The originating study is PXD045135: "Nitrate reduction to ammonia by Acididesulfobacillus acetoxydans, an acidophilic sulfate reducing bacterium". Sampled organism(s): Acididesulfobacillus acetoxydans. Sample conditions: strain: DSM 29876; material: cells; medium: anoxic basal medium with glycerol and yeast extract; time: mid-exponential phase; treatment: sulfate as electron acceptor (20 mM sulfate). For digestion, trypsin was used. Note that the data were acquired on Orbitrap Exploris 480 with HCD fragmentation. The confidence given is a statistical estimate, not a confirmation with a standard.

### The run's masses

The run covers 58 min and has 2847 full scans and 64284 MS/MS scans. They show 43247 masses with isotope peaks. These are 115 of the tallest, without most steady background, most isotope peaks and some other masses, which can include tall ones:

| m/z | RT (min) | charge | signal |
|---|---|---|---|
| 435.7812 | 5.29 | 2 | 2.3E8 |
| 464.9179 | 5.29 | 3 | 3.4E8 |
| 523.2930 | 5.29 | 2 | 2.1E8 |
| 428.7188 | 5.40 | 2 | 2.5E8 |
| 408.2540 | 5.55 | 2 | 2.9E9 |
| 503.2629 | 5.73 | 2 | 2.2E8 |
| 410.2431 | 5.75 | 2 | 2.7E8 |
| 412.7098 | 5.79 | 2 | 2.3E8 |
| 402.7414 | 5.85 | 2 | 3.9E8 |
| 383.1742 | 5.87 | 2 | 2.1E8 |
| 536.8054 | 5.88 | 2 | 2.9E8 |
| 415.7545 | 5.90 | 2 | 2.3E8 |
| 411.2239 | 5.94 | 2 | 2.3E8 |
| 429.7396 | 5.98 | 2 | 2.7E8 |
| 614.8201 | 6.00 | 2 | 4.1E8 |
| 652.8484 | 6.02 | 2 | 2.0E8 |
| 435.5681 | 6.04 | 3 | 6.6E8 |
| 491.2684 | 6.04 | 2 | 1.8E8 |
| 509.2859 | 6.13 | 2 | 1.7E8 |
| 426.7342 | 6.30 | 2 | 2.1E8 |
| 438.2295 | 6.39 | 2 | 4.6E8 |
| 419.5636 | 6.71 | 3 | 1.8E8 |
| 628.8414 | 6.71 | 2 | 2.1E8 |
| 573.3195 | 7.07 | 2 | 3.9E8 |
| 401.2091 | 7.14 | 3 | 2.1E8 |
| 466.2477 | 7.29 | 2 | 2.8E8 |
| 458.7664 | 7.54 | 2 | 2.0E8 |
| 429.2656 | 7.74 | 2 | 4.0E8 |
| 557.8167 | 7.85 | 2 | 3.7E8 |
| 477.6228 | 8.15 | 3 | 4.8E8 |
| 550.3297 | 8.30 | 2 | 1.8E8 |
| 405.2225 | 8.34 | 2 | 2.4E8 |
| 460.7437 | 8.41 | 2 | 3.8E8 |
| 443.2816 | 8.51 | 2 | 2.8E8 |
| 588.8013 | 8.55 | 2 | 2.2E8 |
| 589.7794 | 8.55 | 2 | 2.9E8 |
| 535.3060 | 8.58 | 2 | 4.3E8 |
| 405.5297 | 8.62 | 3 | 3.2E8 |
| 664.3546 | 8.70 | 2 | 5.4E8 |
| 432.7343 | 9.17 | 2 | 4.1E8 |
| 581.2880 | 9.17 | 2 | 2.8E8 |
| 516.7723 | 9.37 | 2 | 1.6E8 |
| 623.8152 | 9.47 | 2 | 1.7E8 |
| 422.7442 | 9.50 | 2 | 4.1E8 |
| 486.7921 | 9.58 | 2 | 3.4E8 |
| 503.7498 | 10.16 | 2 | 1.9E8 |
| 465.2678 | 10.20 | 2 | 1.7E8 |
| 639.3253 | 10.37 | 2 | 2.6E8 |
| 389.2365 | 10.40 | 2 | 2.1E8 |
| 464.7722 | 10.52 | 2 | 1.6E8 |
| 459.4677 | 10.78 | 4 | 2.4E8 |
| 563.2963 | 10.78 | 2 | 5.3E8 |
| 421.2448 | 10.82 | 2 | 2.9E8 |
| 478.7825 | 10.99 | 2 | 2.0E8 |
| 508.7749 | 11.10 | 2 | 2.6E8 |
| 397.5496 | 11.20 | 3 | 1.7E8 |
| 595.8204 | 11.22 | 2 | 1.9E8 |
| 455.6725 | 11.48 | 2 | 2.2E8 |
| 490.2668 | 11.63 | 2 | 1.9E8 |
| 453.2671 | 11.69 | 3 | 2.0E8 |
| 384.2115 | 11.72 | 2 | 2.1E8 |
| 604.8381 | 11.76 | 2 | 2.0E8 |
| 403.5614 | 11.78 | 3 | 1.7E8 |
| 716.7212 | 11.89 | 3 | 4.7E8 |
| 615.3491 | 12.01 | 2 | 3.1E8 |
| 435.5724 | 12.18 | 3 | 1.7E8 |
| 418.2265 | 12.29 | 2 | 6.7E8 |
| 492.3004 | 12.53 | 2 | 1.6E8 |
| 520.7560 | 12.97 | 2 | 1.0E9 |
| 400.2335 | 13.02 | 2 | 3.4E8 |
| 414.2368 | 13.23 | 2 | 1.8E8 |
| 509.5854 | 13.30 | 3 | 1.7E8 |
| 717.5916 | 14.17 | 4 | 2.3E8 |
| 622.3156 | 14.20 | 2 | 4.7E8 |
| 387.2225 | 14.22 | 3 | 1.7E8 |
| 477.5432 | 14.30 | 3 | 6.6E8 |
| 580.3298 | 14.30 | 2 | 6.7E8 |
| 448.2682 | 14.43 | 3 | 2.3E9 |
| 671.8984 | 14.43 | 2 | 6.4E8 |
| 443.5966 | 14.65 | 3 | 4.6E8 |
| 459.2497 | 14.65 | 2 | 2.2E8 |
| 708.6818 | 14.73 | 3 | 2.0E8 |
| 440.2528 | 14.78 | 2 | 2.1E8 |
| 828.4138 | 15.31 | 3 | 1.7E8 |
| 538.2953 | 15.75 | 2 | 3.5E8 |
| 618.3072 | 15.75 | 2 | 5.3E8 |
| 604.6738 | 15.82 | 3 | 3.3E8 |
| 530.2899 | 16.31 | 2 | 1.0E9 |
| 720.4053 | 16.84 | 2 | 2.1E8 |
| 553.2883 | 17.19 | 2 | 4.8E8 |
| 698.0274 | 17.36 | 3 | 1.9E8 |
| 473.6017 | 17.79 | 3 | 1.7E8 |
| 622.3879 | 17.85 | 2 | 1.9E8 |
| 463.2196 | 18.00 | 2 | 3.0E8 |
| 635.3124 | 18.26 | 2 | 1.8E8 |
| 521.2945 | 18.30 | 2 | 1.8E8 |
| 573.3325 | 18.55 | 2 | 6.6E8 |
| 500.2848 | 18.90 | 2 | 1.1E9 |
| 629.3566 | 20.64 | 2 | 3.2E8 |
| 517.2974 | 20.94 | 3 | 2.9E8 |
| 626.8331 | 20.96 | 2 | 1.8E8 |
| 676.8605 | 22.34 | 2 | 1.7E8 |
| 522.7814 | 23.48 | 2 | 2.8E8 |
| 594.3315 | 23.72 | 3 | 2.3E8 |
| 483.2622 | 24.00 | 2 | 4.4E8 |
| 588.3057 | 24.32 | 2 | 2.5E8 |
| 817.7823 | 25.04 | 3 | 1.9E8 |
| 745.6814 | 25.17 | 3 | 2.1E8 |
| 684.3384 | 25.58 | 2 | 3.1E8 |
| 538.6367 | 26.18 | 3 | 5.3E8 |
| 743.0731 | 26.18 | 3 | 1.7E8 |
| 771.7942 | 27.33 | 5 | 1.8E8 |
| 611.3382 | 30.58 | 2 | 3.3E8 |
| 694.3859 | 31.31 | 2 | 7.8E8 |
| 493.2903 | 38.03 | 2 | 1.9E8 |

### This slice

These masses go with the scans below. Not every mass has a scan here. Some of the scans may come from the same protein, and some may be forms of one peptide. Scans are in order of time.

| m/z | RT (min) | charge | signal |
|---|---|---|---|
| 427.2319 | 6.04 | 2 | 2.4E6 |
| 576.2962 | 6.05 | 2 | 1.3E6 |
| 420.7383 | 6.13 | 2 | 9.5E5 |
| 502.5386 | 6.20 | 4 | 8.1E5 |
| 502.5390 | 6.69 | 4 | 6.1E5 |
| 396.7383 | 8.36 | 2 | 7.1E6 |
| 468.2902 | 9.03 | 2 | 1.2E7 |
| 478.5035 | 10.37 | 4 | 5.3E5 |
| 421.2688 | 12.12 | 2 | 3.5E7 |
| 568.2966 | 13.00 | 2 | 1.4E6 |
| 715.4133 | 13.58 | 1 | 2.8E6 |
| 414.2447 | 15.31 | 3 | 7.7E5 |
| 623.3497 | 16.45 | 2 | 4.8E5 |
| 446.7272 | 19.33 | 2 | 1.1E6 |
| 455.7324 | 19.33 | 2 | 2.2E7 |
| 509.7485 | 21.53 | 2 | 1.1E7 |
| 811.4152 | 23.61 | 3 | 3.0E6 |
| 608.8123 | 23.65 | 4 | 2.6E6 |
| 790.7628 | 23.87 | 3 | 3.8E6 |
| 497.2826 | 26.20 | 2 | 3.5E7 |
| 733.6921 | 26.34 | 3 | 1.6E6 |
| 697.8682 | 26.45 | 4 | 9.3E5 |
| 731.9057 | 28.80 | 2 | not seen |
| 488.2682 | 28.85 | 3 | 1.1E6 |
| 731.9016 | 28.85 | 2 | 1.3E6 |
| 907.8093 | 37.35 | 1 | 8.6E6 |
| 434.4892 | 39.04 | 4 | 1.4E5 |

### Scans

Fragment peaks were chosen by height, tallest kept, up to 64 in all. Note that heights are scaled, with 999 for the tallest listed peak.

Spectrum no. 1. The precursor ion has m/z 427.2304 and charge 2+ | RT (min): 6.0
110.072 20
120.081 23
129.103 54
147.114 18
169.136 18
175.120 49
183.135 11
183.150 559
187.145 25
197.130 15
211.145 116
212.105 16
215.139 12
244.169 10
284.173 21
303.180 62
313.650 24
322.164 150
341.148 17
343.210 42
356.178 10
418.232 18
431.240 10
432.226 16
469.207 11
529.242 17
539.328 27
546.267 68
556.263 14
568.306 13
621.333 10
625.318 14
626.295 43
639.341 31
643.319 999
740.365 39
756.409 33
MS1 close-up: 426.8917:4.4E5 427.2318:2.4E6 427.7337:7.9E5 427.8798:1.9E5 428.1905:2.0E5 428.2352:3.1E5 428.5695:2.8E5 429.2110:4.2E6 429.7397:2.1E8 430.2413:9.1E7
Peptide matches:
  PIPNEQR (confidence 0.99)
Ions assigned:
- y(1), 175.120
- a(2), 183.150
- b(2), 211.145
- int(PN), 212.105
- y(2), 303.180
- y(5)-NH3++, 313.650
- y(5)++, 322.164
- int(PNE), 341.148
- p-H2O++, 418.232
- y(3), 432.226
- int(PNEQ), 469.207
- y(4)-NH3, 529.242
- y(4), 546.267
- y(5)-NH3, 626.295
- y(5), 643.319
- y(6), 756.409

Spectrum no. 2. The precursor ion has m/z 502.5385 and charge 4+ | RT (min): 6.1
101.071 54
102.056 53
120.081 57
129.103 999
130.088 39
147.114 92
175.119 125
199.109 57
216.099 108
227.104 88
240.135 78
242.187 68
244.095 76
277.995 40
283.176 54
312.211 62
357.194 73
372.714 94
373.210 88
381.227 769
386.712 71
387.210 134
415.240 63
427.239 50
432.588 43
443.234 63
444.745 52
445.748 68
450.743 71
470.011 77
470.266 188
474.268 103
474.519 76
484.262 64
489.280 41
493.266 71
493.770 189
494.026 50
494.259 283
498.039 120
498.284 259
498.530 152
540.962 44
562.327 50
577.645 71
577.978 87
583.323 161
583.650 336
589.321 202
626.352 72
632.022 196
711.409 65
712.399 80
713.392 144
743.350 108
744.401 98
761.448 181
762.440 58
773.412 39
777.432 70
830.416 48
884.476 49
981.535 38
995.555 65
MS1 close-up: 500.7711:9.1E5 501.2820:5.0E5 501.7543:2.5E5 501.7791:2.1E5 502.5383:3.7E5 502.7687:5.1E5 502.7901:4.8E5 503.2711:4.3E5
Peptide matches:
  LKQEKQEKPGKPDKPEK (confidence 0.90)
Ions assigned:
- immonium Q, 101.071
- immonium E, 102.056
- y(1)-H2O, 129.103
- y(1)-NH3, 130.088
- y(1), 147.114
- b(2), 242.187
- y(6)++, 357.194
- y(3), 373.210
- y(16)++++, 474.268
- y(16)++++ iso1, 474.519
- y(9)-H2O++, 489.280
- p-H2O++++, 498.039
- y(9)++, 498.284
- y(10)++, 562.327
- y(15)+++, 589.321
- y(16)+++, 632.022
- y(6), 713.392
- b(7), 884.476
- y(9), 995.555

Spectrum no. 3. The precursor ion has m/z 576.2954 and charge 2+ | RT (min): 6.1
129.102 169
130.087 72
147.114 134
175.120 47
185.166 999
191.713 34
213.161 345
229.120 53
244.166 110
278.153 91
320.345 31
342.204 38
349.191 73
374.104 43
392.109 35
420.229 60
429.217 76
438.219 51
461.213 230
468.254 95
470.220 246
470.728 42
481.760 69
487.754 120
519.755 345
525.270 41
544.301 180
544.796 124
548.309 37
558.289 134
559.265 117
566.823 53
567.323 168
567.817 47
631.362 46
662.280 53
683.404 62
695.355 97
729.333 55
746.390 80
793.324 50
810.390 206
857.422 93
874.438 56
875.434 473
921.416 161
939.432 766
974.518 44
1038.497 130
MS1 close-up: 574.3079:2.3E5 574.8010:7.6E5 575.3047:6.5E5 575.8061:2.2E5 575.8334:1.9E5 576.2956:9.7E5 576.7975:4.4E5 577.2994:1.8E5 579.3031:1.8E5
Peptide matches:
  LVEDM(+15.99)KAAMK (confidence 0.99)
Ions assigned:
- y(1)-H2O, 129.102
- y(1)-NH3, 130.087
- y(1), 147.114
- a(2), 185.166
- b(2), 213.161
- int(VE), 229.120
- y(2), 278.153
- b(3), 342.204
- y(3), 349.191
- y(4), 420.229
- y(8)-CH4SO++, 438.219
- y(8)-H2O++, 461.213
- y(8)++, 470.220
- y(9)-CH4SO++, 487.754
- y(9)++, 519.755
- p-CH4SO++, 544.301
- y(6)-CH4SO, 631.362
- y(6), 695.355
- y(7)-CH4SO, 746.390
- y(7), 810.390
- b(8), 874.438
- y(8)-CH4SO, 875.434
- y(8)-H2O, 921.416
- y(8), 939.432
- y(9), 1038.497

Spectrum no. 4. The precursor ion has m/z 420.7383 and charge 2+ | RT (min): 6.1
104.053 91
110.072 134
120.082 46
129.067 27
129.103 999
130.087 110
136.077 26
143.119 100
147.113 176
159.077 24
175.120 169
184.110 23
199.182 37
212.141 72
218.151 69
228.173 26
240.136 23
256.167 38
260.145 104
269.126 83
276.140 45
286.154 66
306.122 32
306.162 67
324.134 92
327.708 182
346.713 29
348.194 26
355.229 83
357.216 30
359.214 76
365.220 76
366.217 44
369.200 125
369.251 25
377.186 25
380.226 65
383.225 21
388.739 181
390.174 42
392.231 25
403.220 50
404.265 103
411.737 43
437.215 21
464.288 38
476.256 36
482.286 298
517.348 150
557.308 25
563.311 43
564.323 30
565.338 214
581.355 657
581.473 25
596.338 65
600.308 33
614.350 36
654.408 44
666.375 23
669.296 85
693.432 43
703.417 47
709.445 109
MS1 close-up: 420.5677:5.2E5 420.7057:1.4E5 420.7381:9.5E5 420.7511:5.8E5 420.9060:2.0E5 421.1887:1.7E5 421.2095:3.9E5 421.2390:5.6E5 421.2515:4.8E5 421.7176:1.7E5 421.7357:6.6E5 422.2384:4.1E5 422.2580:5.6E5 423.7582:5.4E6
Peptide matches:
  M(+15.99)KTVFAK (confidence 0.99)
Ions assigned:
- immonium M, 104.053
- immonium F, 120.082
- y(1)-H2O, 129.103
- y(1)-NH3, 130.087
- y(1), 147.113
- b(2)-CH4SO, 212.141
- y(2), 218.151
- b(2), 276.140
- y(3)-NH3, 348.194
- y(3), 365.220
- b(3), 377.186
- p-CH4SO++, 388.739
- p-H2O++, 411.737
- y(4), 464.288
- b(4), 476.256
- y(5), 565.338
- y(6), 693.432
Probably mixed in: MKVLGHR [z=2] - y(1) 175.120, b(2) 260.145, b(3) 359.214, y(3) 369.200, y(4) 482.286, y(5) 581.355, b(6) 666.375, y(6) 709.445

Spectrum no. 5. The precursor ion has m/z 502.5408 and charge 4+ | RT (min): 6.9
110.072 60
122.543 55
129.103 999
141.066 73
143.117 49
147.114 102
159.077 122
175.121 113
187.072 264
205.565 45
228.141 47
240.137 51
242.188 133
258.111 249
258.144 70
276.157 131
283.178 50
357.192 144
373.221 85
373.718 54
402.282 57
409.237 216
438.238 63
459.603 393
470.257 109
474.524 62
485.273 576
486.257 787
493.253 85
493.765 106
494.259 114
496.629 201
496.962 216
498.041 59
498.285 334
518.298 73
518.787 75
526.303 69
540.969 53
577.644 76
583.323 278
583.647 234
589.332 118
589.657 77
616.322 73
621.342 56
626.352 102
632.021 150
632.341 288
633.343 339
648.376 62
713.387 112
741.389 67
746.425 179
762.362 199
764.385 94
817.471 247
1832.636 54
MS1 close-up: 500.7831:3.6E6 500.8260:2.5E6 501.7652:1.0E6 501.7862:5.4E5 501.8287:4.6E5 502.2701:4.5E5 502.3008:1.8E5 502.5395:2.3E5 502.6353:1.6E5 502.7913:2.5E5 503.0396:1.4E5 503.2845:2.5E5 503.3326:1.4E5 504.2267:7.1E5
The same precursor as scan 2. Shared peaks include scan 2's b(2), y(1), y(6), y(6)++, y(9)++ and y(16)+++.
Peptide matches:
  LKQEKQEKPGKPDKPEK (confidence 0.90)
Ions assigned:
- y(1)-H2O, 129.103
- y(1), 147.114
- b(2), 242.188
- y(2)-H2O, 258.144
- y(2), 276.157
- y(6)++, 357.192
- p-H2O++++, 498.041
- y(9)++, 498.285
- y(16)+++, 632.021
- y(6), 713.387
- y(13)-NH3++, 746.425

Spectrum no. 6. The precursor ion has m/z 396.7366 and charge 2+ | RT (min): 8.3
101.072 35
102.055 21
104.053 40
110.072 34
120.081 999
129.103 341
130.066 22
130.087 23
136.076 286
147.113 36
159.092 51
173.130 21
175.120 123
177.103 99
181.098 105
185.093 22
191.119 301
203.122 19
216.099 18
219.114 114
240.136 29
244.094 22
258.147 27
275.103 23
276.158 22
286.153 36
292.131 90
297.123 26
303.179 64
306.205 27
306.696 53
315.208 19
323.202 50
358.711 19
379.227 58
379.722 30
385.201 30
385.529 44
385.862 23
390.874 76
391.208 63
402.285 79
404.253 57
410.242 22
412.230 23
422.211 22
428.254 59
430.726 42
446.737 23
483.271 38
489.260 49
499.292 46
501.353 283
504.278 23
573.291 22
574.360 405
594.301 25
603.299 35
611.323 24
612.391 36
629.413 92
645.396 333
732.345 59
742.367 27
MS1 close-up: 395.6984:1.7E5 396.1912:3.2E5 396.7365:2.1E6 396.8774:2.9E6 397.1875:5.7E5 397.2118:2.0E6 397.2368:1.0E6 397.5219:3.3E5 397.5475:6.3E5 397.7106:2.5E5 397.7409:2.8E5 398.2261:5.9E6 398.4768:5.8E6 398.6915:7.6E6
Peptide matches:
  FAGLKEK (confidence 0.95)
Ions assigned:
- immonium E, 102.055
- immonium F, 120.081
- y(1)-H2O, 129.103
- y(1)-NH3, 130.087
- y(1), 147.113
- a(2), 191.119
- b(2), 219.114
- y(2)-H2O, 258.147
- y(2), 276.158
- y(6)++, 323.202
- y(3), 404.253
- int(GLKE), 428.254
- y(5), 574.360
- y(6), 645.396

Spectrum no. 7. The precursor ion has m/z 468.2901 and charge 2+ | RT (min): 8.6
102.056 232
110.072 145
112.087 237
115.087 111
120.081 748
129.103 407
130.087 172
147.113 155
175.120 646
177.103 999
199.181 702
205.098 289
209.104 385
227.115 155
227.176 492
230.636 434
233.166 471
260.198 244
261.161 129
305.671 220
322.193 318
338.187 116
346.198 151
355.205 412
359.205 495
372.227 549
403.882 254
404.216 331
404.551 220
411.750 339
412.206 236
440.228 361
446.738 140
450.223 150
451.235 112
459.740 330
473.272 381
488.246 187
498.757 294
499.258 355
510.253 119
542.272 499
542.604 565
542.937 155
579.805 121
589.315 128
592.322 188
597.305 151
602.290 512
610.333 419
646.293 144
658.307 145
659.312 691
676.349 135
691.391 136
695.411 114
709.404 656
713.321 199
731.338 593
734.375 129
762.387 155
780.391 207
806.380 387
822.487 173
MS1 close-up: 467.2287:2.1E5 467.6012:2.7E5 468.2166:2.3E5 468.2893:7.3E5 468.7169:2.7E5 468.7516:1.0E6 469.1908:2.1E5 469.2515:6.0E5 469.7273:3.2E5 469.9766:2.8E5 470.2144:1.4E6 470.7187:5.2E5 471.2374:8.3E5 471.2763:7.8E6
Peptide matches:
  ILVHTPGAK (confidence 0.99)
Ions assigned:
- immonium H, 110.072
- y(1)-H2O, 129.103
- y(1)-NH3, 130.087
- y(1), 147.113
- a(2), 199.181
- b(2), 227.176
- y(6)++, 305.671
- int(VHT), 338.187
- y(7)-H2O++, 346.198
- y(7)++, 355.205
- y(4), 372.227
- y(8)++, 411.750
- y(5), 473.272
- y(6)-H2O, 592.322
- y(6), 610.333
- y(7)-H2O, 691.391
- y(7), 709.404
- y(8), 822.487
Probably mixed in: GFENEPSR [z=2] - y(1) 175.120, b(2) 205.098, y(3) 359.205, y(4) 488.246, y(5) 602.290, y(6) 731.338

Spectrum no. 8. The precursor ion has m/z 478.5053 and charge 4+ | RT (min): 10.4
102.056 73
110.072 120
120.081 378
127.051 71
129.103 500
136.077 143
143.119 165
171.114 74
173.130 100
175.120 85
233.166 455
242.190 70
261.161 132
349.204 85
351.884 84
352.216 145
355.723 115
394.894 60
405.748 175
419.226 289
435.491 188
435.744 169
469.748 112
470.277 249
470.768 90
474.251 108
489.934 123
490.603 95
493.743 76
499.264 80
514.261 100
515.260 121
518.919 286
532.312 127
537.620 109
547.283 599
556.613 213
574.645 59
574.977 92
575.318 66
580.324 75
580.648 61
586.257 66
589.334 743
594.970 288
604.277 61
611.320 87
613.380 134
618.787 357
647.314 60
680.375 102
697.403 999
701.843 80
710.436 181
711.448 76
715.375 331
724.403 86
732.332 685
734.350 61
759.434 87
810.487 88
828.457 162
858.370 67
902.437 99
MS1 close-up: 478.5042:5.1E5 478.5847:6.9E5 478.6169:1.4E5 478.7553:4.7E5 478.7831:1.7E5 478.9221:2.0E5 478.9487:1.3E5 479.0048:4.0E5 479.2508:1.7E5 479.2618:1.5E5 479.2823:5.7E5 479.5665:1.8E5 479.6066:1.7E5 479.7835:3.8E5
Peptide matches: no peptide assigned
Part of the spectrum fits: SRGSESAGIGLGSAGK [z=3] - y(5) 419.226, y(6) 532.312, y(7) 589.334, b(8) 732.332, y(9) 759.434, b(10) 902.437

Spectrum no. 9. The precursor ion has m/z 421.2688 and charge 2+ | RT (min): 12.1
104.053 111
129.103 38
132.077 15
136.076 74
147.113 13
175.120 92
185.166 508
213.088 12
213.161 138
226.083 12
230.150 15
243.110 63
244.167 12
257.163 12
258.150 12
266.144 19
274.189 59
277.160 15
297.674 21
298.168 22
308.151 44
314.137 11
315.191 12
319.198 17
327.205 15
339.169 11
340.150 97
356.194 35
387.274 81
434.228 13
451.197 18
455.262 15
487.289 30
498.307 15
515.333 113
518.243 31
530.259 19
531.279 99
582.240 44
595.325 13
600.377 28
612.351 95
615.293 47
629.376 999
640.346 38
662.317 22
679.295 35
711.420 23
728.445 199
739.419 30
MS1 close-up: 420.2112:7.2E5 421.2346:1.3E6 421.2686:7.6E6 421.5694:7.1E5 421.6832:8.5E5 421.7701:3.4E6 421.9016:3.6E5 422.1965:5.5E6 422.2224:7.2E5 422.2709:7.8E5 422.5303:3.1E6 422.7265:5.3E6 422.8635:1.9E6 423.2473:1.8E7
Peptide matches:
  LVNQIVR (confidence 0.99)
Ions assigned:
- y(1), 175.120
- a(2), 185.166
- b(2), 213.161
- int(NQ), 243.110
- y(2)-NH3, 257.163
- y(2), 274.189
- y(5)++, 315.191
- b(3), 327.205
- int(NQI), 356.194
- y(3), 387.274
- b(4), 455.262
- y(4)-NH3, 498.307
- y(4), 515.333
- y(5)-NH3, 612.351
- y(5), 629.376
- y(6)-NH3, 711.420
- y(6), 728.445
Probably mixed in: TKSGIIMPDTAK [z=3] - y(1) 147.113, b(2) 230.150, y(3) 319.198, y(4) 434.228, b(5) 487.289, y(5) 531.279, b(6) 600.377, y(6) 662.317

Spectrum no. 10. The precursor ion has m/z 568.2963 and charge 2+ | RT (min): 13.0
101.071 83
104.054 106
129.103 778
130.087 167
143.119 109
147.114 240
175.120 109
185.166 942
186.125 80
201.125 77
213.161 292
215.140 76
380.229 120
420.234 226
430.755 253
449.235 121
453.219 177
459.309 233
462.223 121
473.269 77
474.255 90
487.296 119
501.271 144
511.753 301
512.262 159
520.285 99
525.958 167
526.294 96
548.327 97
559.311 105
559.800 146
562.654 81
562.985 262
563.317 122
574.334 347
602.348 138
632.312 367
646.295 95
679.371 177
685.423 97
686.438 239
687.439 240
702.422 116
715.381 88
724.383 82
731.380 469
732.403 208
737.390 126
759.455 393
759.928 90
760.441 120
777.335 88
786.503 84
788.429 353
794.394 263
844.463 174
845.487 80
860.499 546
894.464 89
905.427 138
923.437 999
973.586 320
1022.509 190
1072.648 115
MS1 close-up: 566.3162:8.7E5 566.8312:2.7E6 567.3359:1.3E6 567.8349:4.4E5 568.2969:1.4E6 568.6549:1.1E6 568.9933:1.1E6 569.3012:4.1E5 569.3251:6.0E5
Against scan 3, the neutral mass is about 16.00 Da lighter. Shared peaks include that scan's b(2), y(1) and y(4). Shifted by that mass, divided by the ion's charge: scan 3's y(6) to 679.371, y(7) to 794.394, y(8) to 923.437, y(8)++ to 462.223, y(9) to 1022.509.
Peptide matches:
  LVEDMKAAMK (confidence 0.99)
Ions assigned:
- immonium M, 104.054
- y(1)-H2O, 129.103
- y(1)-NH3, 130.087
- y(1), 147.114
- a(2), 185.166
- b(2), 213.161
- y(4), 420.234
- y(8)-H2O++, 453.219
- y(8)++, 462.223
- y(9)++, 511.753
- y(5), 548.327
- y(6), 679.371
- y(7), 794.394
- y(8)-H2O, 905.427
- y(8), 923.437
- y(9), 1022.509
Probably mixed in: KGDTVMVITGKDVGRK [z=3] - b(2) 186.125, y(4) 459.309, b(5) 501.271, y(5) 574.334, b(6) 632.312, b(7) 731.380, y(7) 759.455, b(8) 844.463, y(8) 860.499, y(9) 973.586, y(10) 1072.648

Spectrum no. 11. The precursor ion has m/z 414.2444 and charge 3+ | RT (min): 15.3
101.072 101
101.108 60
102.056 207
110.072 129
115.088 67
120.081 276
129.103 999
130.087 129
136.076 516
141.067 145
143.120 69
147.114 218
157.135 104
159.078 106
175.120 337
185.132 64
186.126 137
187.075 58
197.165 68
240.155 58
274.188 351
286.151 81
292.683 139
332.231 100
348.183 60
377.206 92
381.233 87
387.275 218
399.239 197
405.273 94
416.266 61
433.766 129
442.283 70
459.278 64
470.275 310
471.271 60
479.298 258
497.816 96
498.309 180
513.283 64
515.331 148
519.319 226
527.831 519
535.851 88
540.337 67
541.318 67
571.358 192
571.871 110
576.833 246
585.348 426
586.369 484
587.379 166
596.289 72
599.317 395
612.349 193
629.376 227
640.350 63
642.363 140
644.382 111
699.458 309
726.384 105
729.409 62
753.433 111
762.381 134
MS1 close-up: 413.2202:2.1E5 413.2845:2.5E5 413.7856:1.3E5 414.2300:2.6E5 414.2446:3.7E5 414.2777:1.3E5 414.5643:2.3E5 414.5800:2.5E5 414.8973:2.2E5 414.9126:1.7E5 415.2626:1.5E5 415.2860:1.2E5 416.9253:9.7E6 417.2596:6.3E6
Compared with scan 9, this peptide measures about 399.19 Da heavier. Recurring here: that scan's y(1), y(2), y(3), y(4) and y(5). Shifted by that mass: scan 9's b(2) to 612.349 (b(6) here), b(3) to 726.384 (b(7) here).
Peptide matches:
  ADGRLVNQIVR (confidence 0.99)
Ions assigned:
- immonium Q, 101.072
- a(2), 159.078
- y(1), 175.120
- b(2), 187.075
- y(2), 274.188
- y(3), 387.275
- y(4)-NH3, 498.309
- b(5), 513.283
- y(4), 515.331
- y(9)-NH3++, 519.319
- y(9)++, 527.831
- y(10)-NH3++, 576.833
- y(10)++, 585.348
- b(6), 612.349
- y(5), 629.376
- b(7), 726.384
Probably mixed in: RELAEYFGKK [z=3] - y(1) 147.114, b(2) 286.151, y(3) 332.231, b(3) 399.239, b(4) 470.275, y(4) 479.298, b(5) 599.317, y(5) 642.363, b(6) 762.381

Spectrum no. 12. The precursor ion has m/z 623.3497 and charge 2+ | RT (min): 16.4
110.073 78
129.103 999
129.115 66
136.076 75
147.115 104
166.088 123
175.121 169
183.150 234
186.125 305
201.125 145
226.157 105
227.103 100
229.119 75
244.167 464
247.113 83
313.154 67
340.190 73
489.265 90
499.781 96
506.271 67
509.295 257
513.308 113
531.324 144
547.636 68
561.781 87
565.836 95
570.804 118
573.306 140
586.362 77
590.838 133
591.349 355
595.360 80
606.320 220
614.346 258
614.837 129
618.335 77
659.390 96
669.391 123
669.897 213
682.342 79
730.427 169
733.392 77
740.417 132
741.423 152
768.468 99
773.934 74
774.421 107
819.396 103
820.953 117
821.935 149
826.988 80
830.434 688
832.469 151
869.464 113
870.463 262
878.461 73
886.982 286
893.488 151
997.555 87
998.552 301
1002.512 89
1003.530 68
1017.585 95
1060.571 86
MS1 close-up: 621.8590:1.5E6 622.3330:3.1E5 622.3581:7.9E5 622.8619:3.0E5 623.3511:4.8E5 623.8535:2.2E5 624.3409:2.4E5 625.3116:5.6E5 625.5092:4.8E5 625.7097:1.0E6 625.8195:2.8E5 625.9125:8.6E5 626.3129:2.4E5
Peptide matches:
  DLGKVM(+15.99)GALTPK (confidence 0.99)
Ions assigned:
- y(1)-H2O, 129.103
- y(1), 147.115
- a(2), 201.125
- y(2)-H2O, 226.157
- b(2), 229.119
- y(2), 244.167
- y(10)++, 509.295
- b(5), 513.308
- y(11)++, 565.836
- y(6), 586.362
- p-CH4SO++, 591.349
- p-H2O++, 614.346
- p-NH3++, 614.837
- y(7), 733.392
- y(8)-CH4SO, 768.468
- y(8), 832.469
- y(10), 1017.585

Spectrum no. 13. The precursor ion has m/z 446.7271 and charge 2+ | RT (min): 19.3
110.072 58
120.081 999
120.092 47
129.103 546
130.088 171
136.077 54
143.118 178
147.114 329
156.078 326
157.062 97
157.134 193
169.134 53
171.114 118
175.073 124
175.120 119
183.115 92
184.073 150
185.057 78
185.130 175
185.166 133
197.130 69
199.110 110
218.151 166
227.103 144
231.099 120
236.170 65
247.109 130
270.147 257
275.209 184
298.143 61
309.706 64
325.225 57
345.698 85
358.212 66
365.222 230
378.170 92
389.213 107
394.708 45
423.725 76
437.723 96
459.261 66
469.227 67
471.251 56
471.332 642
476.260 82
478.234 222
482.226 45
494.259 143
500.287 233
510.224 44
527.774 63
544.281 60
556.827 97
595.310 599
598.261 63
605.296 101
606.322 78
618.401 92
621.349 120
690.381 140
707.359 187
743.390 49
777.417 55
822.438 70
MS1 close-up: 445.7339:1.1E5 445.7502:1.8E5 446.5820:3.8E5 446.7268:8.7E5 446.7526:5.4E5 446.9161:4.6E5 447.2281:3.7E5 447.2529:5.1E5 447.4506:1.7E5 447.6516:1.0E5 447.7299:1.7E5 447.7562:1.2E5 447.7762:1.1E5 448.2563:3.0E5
Peptide matches:
  DS(-18.01)LTEFAK (confidence 0.55)
  D(-18.01)SLTEFAK (confidence 0.15)
  DSLT(-18.01)EFAK (confidence 0.10)
Ions assigned, taking the likeliest candidate:
- immonium F, 120.081
- y(1)-H2O, 129.103
- y(1)-NH3, 130.088
- y(1), 147.114
- a(2), 157.062
- b(2), 185.057
- y(2), 218.151
- a(3), 270.147
- b(3), 298.143
- y(6)-H2O++, 345.698
- y(3), 365.222
- int(TEF), 378.170
- y(7)++, 389.213
- p-H2O++, 437.723
- y(4)-H2O, 476.260
- y(4), 494.259
- b(5)-H2O, 510.224
- y(5), 595.310
- y(6)-H2O, 690.381
- y(7), 777.417

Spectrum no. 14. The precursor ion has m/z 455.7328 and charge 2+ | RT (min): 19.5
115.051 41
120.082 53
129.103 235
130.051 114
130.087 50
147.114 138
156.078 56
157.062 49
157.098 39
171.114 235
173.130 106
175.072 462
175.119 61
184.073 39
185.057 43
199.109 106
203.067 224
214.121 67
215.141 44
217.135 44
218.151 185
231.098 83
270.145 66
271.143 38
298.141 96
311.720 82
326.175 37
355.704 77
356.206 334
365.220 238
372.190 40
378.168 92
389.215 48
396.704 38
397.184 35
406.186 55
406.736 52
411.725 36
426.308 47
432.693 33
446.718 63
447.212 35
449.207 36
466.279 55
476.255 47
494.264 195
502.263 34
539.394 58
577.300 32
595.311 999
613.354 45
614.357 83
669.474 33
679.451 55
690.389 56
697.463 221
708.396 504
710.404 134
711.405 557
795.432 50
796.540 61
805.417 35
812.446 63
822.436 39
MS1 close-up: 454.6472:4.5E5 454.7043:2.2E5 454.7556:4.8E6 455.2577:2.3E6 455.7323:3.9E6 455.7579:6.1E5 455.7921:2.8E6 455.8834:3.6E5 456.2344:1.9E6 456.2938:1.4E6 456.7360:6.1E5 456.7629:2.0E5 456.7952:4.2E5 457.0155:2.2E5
Peptide matches:
  DSLTEFAK (confidence 0.99)
Ions assigned:
- immonium F, 120.082
- y(1)-H2O, 129.103
- y(1)-NH3, 130.087
- y(1), 147.114
- a(2), 175.072
- b(2)-H2O, 185.057
- b(2), 203.067
- int(LT), 215.141
- y(2), 218.151
- int(TE), 231.098
- b(3)-H2O, 298.141
- y(3), 365.220
- int(TEF), 378.168
- y(7)-H2O++, 389.215
- int(TEFA), 449.207
- y(4)-H2O, 476.255
- y(4), 494.264
- y(5)-H2O, 577.300
- y(5), 595.311
- y(6)-H2O, 690.389
- y(6), 708.396
- y(7), 795.432

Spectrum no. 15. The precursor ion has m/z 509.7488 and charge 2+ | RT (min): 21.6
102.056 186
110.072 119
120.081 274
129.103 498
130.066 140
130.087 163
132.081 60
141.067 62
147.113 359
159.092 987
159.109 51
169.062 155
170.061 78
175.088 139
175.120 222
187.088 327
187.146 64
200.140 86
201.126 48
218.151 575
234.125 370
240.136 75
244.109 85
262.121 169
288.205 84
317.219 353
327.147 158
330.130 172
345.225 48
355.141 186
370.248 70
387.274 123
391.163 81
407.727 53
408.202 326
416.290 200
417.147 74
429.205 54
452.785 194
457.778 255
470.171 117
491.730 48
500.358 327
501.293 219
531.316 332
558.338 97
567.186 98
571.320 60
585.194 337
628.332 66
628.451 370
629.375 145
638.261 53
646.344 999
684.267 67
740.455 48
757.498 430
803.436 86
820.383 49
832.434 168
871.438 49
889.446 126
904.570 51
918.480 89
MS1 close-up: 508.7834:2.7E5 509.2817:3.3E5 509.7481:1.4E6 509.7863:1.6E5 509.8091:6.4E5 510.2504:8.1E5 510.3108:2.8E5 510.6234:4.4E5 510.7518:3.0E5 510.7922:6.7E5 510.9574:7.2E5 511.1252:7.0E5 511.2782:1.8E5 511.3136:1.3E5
Peptide matches:
  EGWDDVVAK (confidence 0.99)
Ions assigned:
- a(1), 102.056
- y(1)-H2O, 129.103
- y(1)-NH3, 130.087
- y(1), 147.113
- immonium W, 159.092
- b(2)-H2O, 169.062
- y(2)-H2O, 200.140
- y(2)-NH3, 201.126
- y(2), 218.151
- int(GW), 244.109
- y(3), 317.219
- int(DDV), 330.130
- b(3)-H2O, 355.141
- y(7)-NH3++, 408.202
- y(4), 416.290
- b(4)-H2O, 470.171
- y(5), 531.316
- b(5)-H2O, 585.194
- y(6)-H2O, 628.332
- y(6), 646.344
- b(6)-H2O, 684.267
- y(8)-H2O, 871.438
- y(8), 889.446
Probably mixed in: NFEKLVLR [z=2] - y(1) 175.120, b(2) 262.121, y(2) 288.205, y(3) 387.274, b(3) 391.163, y(4) 500.358, y(5) 628.451, y(6) 757.498, y(7) 904.570

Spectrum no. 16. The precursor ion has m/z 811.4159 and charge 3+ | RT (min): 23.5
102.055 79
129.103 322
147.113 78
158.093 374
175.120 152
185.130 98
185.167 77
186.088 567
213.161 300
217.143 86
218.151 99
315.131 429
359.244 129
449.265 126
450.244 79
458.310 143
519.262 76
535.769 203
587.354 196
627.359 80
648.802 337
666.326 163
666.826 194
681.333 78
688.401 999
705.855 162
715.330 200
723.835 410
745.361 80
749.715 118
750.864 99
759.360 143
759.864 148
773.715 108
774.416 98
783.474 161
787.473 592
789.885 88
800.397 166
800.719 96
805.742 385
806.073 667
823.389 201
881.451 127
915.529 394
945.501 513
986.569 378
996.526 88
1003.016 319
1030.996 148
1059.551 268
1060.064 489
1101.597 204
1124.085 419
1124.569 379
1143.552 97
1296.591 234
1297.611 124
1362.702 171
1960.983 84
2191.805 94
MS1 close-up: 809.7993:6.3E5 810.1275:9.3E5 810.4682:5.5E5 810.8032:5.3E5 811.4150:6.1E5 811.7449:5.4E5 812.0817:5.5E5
Peptide matches:
  NAEIDKRQDFNDAQVTEVLAR (confidence 0.99)
Ions assigned:
- immonium E, 102.055
- a(2), 158.093
- y(1), 175.120
- int(LA), 185.130
- int(VL-CO), 185.167
- b(2), 186.088
- int(VL), 213.161
- b(3), 315.131
- y(3), 359.244
- y(8)-H2O++, 449.265
- y(4), 458.310
- b(9)++, 535.769
- y(5), 587.354
- b(11)++, 666.326
- b(11)++ iso1, 666.826
- y(6), 688.401
- b(12)-NH3++, 715.330
- b(12)++, 723.835
- b(13)++, 759.360
- b(13)++ iso1, 759.864
- y(7), 787.473
- p-NH3+++, 805.742
- p-NH3+++ iso1, 806.073
- b(14)++, 823.389
- y(15)++, 881.451
- y(8), 915.529
- y(16)++, 945.501
- y(9), 986.569
- y(17)++, 1003.016
- y(18)++, 1059.551
- y(10), 1101.597
- y(19)++, 1124.085
- y(12), 1362.702

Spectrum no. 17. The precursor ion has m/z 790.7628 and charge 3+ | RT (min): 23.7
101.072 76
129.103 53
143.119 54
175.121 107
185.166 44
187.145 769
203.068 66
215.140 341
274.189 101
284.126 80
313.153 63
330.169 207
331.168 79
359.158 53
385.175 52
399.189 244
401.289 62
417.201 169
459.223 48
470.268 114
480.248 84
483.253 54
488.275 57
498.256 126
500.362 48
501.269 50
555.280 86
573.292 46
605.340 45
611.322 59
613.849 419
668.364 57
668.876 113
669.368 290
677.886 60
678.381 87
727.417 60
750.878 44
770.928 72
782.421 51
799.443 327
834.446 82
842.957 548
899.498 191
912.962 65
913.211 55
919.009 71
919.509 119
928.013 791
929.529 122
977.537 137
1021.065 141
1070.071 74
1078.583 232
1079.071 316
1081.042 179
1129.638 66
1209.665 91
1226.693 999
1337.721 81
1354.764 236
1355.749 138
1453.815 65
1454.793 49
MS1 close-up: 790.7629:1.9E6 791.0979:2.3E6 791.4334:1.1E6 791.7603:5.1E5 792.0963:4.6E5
Peptide matches:
  TLDSVGLSGSVQPSNGNKEVLIR (confidence 0.99)
Ions assigned:
- immonium Q, 101.072
- y(1), 175.121
- a(2), 187.145
- int(DS), 203.068
- b(2), 215.140
- int(QPS), 313.153
- b(3), 330.169
- int(DSVG), 359.158
- b(4)-H2O, 399.189
- y(3), 401.289
- b(4), 417.201
- b(5)-H2O, 498.256
- y(4), 500.362
- b(6)-H2O, 555.280
- b(6), 573.292
- y(11)-NH3++, 605.340
- y(11)++, 613.849
- b(7)-H2O, 668.364
- y(12)-H2O++, 668.876
- y(12)-NH3++, 669.368
- y(12)++, 677.886
- y(13)++, 727.417
- y(14)++, 770.928
- y(15)++, 799.443
- y(16)-NH3++, 834.446
- y(16)++, 842.957
- y(17)++, 899.498
- y(18)-H2O++, 919.009
- y(18)-NH3++, 919.509
- y(18)++, 928.013
- y(19)++, 977.537
- y(20)++, 1021.065
- y(21)-NH3++, 1070.071
- y(21)++, 1078.583
- y(10), 1129.638
- y(11)-NH3, 1209.665
- y(11), 1226.693
- y(12)-NH3, 1337.721
- y(12), 1354.764
- y(13), 1453.815

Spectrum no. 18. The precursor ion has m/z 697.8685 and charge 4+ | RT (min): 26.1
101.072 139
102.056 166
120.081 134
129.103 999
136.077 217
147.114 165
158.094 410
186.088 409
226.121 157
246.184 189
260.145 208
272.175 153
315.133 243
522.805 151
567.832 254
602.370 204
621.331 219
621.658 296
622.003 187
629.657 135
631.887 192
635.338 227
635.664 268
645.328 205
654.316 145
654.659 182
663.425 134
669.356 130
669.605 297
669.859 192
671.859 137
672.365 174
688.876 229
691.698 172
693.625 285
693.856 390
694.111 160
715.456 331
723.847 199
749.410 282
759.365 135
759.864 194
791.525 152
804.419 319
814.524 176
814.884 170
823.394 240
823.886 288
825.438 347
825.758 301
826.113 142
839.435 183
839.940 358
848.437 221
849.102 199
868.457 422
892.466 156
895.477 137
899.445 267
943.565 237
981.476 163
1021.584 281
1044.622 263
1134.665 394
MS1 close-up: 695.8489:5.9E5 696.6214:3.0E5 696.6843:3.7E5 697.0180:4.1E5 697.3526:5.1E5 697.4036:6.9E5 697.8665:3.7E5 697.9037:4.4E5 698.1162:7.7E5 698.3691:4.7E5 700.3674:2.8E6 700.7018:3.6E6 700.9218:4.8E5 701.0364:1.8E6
Against scan 16, this peptide measures about 356.22 Da heavier. Shared peaks include that scan's b(2), b(3), b(12)++, b(13)++ and b(14)++. Shifted by that mass: scan 16's y(3) to 715.456 (y(6) here), y(4) to 814.524 (y(7) here), y(5) to 943.565 (y(8) here), y(6) to 1044.622 (y(9) here).
Peptide matches:
  NAEIDKRQDFNDAQVTEVLAREVK (confidence 0.99)
Ions assigned:
- immonium Q, 101.072
- immonium E, 102.056
- immonium F, 120.081
- y(1)-H2O, 129.103
- y(1), 147.114
- a(2), 158.094
- b(2), 186.088
- y(2), 246.184
- y(7)+++, 272.175
- b(3), 315.133
- y(9)++, 522.805
- y(5), 602.370
- b(6)-NH3, 654.316
- y(17)+++, 654.659
- y(23)++++, 669.356
- y(23)++++ iso1, 669.605
- y(23)++++ iso2, 669.859
- p-NH3++++, 693.625
- y(6), 715.456
- b(12)++, 723.847
- y(19)+++, 749.410
- b(13)++, 759.365
- b(13)++ iso1, 759.864
- y(7), 814.524
- b(14)-NH3++, 814.884
- b(14)++, 823.394
- y(21)+++, 825.438
- b(22)+++, 848.437
- y(22)+++, 868.457
- y(8), 943.565
- y(9), 1044.622
Probably mixed in: MKLDDKLYLVR [z=2] - b(2) 260.145, y(5) 663.425, y(6) 791.525, y(8) 1021.584, y(9) 1134.665

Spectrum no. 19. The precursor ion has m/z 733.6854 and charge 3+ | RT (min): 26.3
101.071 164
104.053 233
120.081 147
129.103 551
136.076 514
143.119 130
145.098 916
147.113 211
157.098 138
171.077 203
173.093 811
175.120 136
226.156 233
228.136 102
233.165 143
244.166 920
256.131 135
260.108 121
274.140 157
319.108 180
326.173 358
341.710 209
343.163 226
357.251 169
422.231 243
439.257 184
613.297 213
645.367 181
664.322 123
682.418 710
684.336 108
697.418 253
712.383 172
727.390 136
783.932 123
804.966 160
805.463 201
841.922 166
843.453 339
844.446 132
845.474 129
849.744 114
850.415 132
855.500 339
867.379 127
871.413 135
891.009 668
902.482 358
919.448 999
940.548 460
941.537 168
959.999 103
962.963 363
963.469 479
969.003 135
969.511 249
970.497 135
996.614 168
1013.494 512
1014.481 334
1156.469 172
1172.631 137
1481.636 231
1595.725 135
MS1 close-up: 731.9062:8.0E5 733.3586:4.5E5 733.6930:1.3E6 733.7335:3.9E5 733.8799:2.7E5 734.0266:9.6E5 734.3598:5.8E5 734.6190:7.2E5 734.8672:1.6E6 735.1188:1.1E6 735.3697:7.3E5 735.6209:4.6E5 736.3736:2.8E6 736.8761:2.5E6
Peptide matches:
  TATSPYGRDESMGYPLDLPK via the M+1 peak (confidence 0.40)
Ions assigned:
- immonium M, 104.053
- y(1)-H2O, 129.103
- immonium Y, 136.076
- a(2), 145.098
- y(1), 147.113
- b(2), 173.093
- y(2)-H2O, 226.156
- y(2), 244.166
- b(3)-H2O, 256.131
- b(3), 274.140
- int(PLD), 326.173
- y(6)++, 341.710
- b(4)-H2O, 343.163
- y(3), 357.251
- int(PLDL), 439.257
- y(6), 682.418
- y(7), 845.474
- y(16)++, 919.448
- y(17)++, 962.963
- y(17)++ iso1, 963.469
- y(18)++, 1013.494

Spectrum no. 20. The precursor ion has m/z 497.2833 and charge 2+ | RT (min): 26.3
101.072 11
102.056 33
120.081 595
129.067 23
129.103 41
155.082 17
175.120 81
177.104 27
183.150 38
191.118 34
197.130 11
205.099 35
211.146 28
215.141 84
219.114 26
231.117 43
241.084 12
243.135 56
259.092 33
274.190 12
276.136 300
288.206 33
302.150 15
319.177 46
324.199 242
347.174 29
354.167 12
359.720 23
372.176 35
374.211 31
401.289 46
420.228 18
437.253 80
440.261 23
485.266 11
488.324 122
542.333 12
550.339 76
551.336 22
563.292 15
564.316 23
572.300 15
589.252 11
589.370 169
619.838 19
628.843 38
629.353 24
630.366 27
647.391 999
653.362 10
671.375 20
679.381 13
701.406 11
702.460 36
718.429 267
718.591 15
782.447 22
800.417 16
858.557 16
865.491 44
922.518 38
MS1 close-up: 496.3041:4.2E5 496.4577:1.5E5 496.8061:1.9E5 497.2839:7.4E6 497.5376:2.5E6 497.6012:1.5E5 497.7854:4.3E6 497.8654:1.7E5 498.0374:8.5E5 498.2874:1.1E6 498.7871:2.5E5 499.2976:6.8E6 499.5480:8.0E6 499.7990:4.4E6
Peptide matches:
  AGFAPLYVR (confidence 0.99)
Ions assigned:
- a(2), 101.072
- immonium F, 120.081
- b(2), 129.067
- y(1), 175.120
- int(GF-CO), 177.104
- int(PL-CO), 183.150
- int(FA-CO), 191.118
- int(GF), 205.099
- int(PL), 211.146
- int(FA), 219.114
- y(2), 274.190
- b(3), 276.136
- a(4), 319.177
- y(5)++, 324.199
- b(4), 347.174
- y(6)++, 359.720
- int(PLY), 374.211
- y(3)-NH3, 420.228
- y(3), 437.253
- y(4), 550.339
- y(5)-NH3, 630.366
- y(5), 647.391
- y(6)-NH3, 701.406
- y(6), 718.429
- y(7), 865.491
- y(8), 922.518

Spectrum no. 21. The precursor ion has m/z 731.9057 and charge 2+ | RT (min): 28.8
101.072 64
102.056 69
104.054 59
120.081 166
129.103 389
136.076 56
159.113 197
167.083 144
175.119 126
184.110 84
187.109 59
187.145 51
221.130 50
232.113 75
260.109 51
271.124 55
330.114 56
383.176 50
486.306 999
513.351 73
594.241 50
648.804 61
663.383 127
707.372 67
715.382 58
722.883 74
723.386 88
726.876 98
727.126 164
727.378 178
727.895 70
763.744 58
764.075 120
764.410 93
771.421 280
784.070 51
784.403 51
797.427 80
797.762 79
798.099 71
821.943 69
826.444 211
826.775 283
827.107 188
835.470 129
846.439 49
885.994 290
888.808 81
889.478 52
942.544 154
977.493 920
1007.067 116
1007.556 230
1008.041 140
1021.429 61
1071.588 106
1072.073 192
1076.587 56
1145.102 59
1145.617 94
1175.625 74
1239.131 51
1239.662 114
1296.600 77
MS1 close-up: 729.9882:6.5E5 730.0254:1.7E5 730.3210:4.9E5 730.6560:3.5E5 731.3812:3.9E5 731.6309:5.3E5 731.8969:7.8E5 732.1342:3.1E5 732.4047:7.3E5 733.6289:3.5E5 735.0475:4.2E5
Peptide matches:
  MRVSQLFDPTLR (confidence 0.90)
Ions assigned:
- immonium Q, 101.072
- immonium M, 104.054
- immonium F, 120.081
- y(1), 175.119
- b(2)-NH3, 271.124
- y(4), 486.306
- b(6), 715.382
- p-H2O++, 722.883
- p-NH3++, 723.386
- b(8), 977.493
- y(9), 1076.587
- y(10), 1175.625

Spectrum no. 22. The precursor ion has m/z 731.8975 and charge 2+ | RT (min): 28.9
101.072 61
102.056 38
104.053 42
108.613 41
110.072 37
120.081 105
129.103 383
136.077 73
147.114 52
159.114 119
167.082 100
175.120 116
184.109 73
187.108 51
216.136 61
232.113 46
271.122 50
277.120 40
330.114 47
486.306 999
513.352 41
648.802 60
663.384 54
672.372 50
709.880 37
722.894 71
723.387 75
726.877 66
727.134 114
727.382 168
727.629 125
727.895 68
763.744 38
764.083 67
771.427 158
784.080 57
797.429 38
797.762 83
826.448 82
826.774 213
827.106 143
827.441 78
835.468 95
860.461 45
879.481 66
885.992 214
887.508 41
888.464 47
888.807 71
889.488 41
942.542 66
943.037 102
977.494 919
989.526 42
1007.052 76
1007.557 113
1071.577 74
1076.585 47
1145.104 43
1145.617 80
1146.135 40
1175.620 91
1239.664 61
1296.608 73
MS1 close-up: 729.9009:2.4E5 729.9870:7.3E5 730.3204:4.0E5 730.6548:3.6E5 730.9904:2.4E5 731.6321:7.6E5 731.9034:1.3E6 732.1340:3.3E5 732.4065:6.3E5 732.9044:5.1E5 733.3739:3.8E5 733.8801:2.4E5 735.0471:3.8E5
Same precursor as scan 21 and at about the same time. Shared peaks include that scan's b(8), y(1), y(4) and y(9).
Peptide matches:
  MRVSQLFDPTLR (confidence 0.90)
Ions assigned:
- immonium Q, 101.072
- immonium M, 104.053
- immonium F, 120.081
- y(1), 175.120
- b(2)-NH3, 271.122
- y(4), 486.306
- p-H2O++, 722.894
- p-NH3++, 723.387
- b(8), 977.494
- y(8), 989.526
- y(9), 1076.585

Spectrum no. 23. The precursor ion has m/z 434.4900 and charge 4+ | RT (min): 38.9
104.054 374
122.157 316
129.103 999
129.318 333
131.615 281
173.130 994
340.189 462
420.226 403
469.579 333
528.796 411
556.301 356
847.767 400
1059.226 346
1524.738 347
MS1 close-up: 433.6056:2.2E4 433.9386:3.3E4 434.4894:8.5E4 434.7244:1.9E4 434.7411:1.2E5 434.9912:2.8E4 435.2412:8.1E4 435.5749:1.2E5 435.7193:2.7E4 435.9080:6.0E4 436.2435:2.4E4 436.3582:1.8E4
Peptide matches:
  SLKDRLVEDMKAAMK (confidence 0.60)
Ions assigned:
- immonium M, 104.054
- y(1)-H2O, 129.103
- a(2), 173.130
- y(6)++, 340.189
- y(4), 420.226
- y(12)+++, 469.579
- b(9)++, 528.796

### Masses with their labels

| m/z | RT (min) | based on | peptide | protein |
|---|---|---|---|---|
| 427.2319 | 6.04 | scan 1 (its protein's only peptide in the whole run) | PIPNEQR | Endonuclease, Uma2 (Restriction endonuclease fold) (A0A8S0WVI2) (rests on one peptide) |
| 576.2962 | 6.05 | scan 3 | LVEDM(+15.99)KAAMK | Aspartyl/glutamyl-tRNA amidotransferase subunit B-related protein (A0A8S0Y0U8) |
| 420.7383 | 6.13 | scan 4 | M(+15.99)KTVFAK | Ketoisovalerate oxidoreductase subunit VorA (A0A8S0XAK0) |
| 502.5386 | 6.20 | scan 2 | LKQEKQEKPGKPDKPEK | Ferredoxin hydrogenase (A0A8S0WEJ3) |
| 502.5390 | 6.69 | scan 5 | LKQEKQEKPGKPDKPEK | Ferredoxin hydrogenase (A0A8S0WEJ3) |
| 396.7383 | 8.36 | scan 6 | FAGLKEK | Uroporphyrinogen decarboxylase (A0A8S0WFG3) |
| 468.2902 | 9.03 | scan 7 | ILVHTPGAK | proS |
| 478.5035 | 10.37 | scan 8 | no label | - |
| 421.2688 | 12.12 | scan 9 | LVNQIVR | Aspartyl/glutamyl-tRNA amidotransferase subunit B-related protein (A0A8S0Y0U8) |
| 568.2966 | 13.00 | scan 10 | LVEDMKAAMK | Aspartyl/glutamyl-tRNA amidotransferase subunit B-related protein (A0A8S0Y0U8) |
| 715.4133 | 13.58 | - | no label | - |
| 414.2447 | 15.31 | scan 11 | ADGRLVNQIVR | Aspartyl/glutamyl-tRNA amidotransferase subunit B-related protein (A0A8S0Y0U8) |
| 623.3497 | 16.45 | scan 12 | DLGKVM(+15.99)GALTPK | Aspartyl/glutamyl-tRNA amidotransferase subunit B-related protein (A0A8S0Y0U8) |
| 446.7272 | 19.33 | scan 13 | DS(-18.01)LTEFAK (uncertain) | Aspartyl/glutamyl-tRNA amidotransferase subunit B-related protein (A0A8S0Y0U8), if the peptide is right |
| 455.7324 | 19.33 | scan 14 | DSLTEFAK | Aspartyl/glutamyl-tRNA amidotransferase subunit B-related protein (A0A8S0Y0U8) |
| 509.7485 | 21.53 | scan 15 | EGWDDVVAK | Glycine zipper (A0A8S0WWR1) |
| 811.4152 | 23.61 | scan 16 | NAEIDKRQDFNDAQVTEVLAR | Aspartyl/glutamyl-tRNA amidotransferase subunit B-related protein (A0A8S0Y0U8) |
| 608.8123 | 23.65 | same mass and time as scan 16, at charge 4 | NAEIDKRQDFNDAQVTEVLAR | Aspartyl/glutamyl-tRNA amidotransferase subunit B-related protein (A0A8S0Y0U8) |
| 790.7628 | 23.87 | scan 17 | TLDSVGLSGSVQPSNGNKEVLIR | secF |
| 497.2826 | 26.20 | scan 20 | AGFAPLYVR | Ferredoxin hydrogenase (A0A8S0WEJ3) |
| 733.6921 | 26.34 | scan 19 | TATSPYGRDESMGYPLDLPK via the M+1 peak (only a guess) | Ketoisovalerate oxidoreductase subunit VorA (A0A8S0XAK0), if the peptide is right |
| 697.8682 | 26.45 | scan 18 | NAEIDKRQDFNDAQVTEVLAREVK | Aspartyl/glutamyl-tRNA amidotransferase subunit B-related protein (A0A8S0Y0U8) |
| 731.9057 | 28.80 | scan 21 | MRVSQLFDPTLR | proS |
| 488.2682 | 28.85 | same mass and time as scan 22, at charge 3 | MRVSQLFDPTLR | proS |
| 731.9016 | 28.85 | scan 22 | MRVSQLFDPTLR | proS |
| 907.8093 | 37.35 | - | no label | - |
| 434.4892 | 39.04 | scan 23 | SLKDRLVEDMKAAMK (uncertain) | Aspartyl/glutamyl-tRNA amidotransferase subunit B-related protein (A0A8S0Y0U8), if the peptide is right |

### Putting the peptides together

- Scans 2, 5 and 20: 2 peptides of Ferredoxin hydrogenase (DEACI_0834, A0A8S0WEJ3). These scans cover residues 303-311 and 353-369 of its 373 residues.
- Scans 3, 9, 10, 11, 12, 14, 16 and 18: 7 peptides of Aspartyl/glutamyl-tRNA amidotransferase subunit B-related protein (DEACI_1271, A0A8S0Y0U8). These scans cover residues 7-16, 37-60, 64-71, 119-130 and 135-145 of its 150 residues. Scans 13 and 23 may belong here too.
- Scans 7, 21 and 22: 2 peptides of Proline--tRNA ligase (proS, A0A8S0WQD2). These scans cover residues 1-12 and 254-262 of its 574 residues.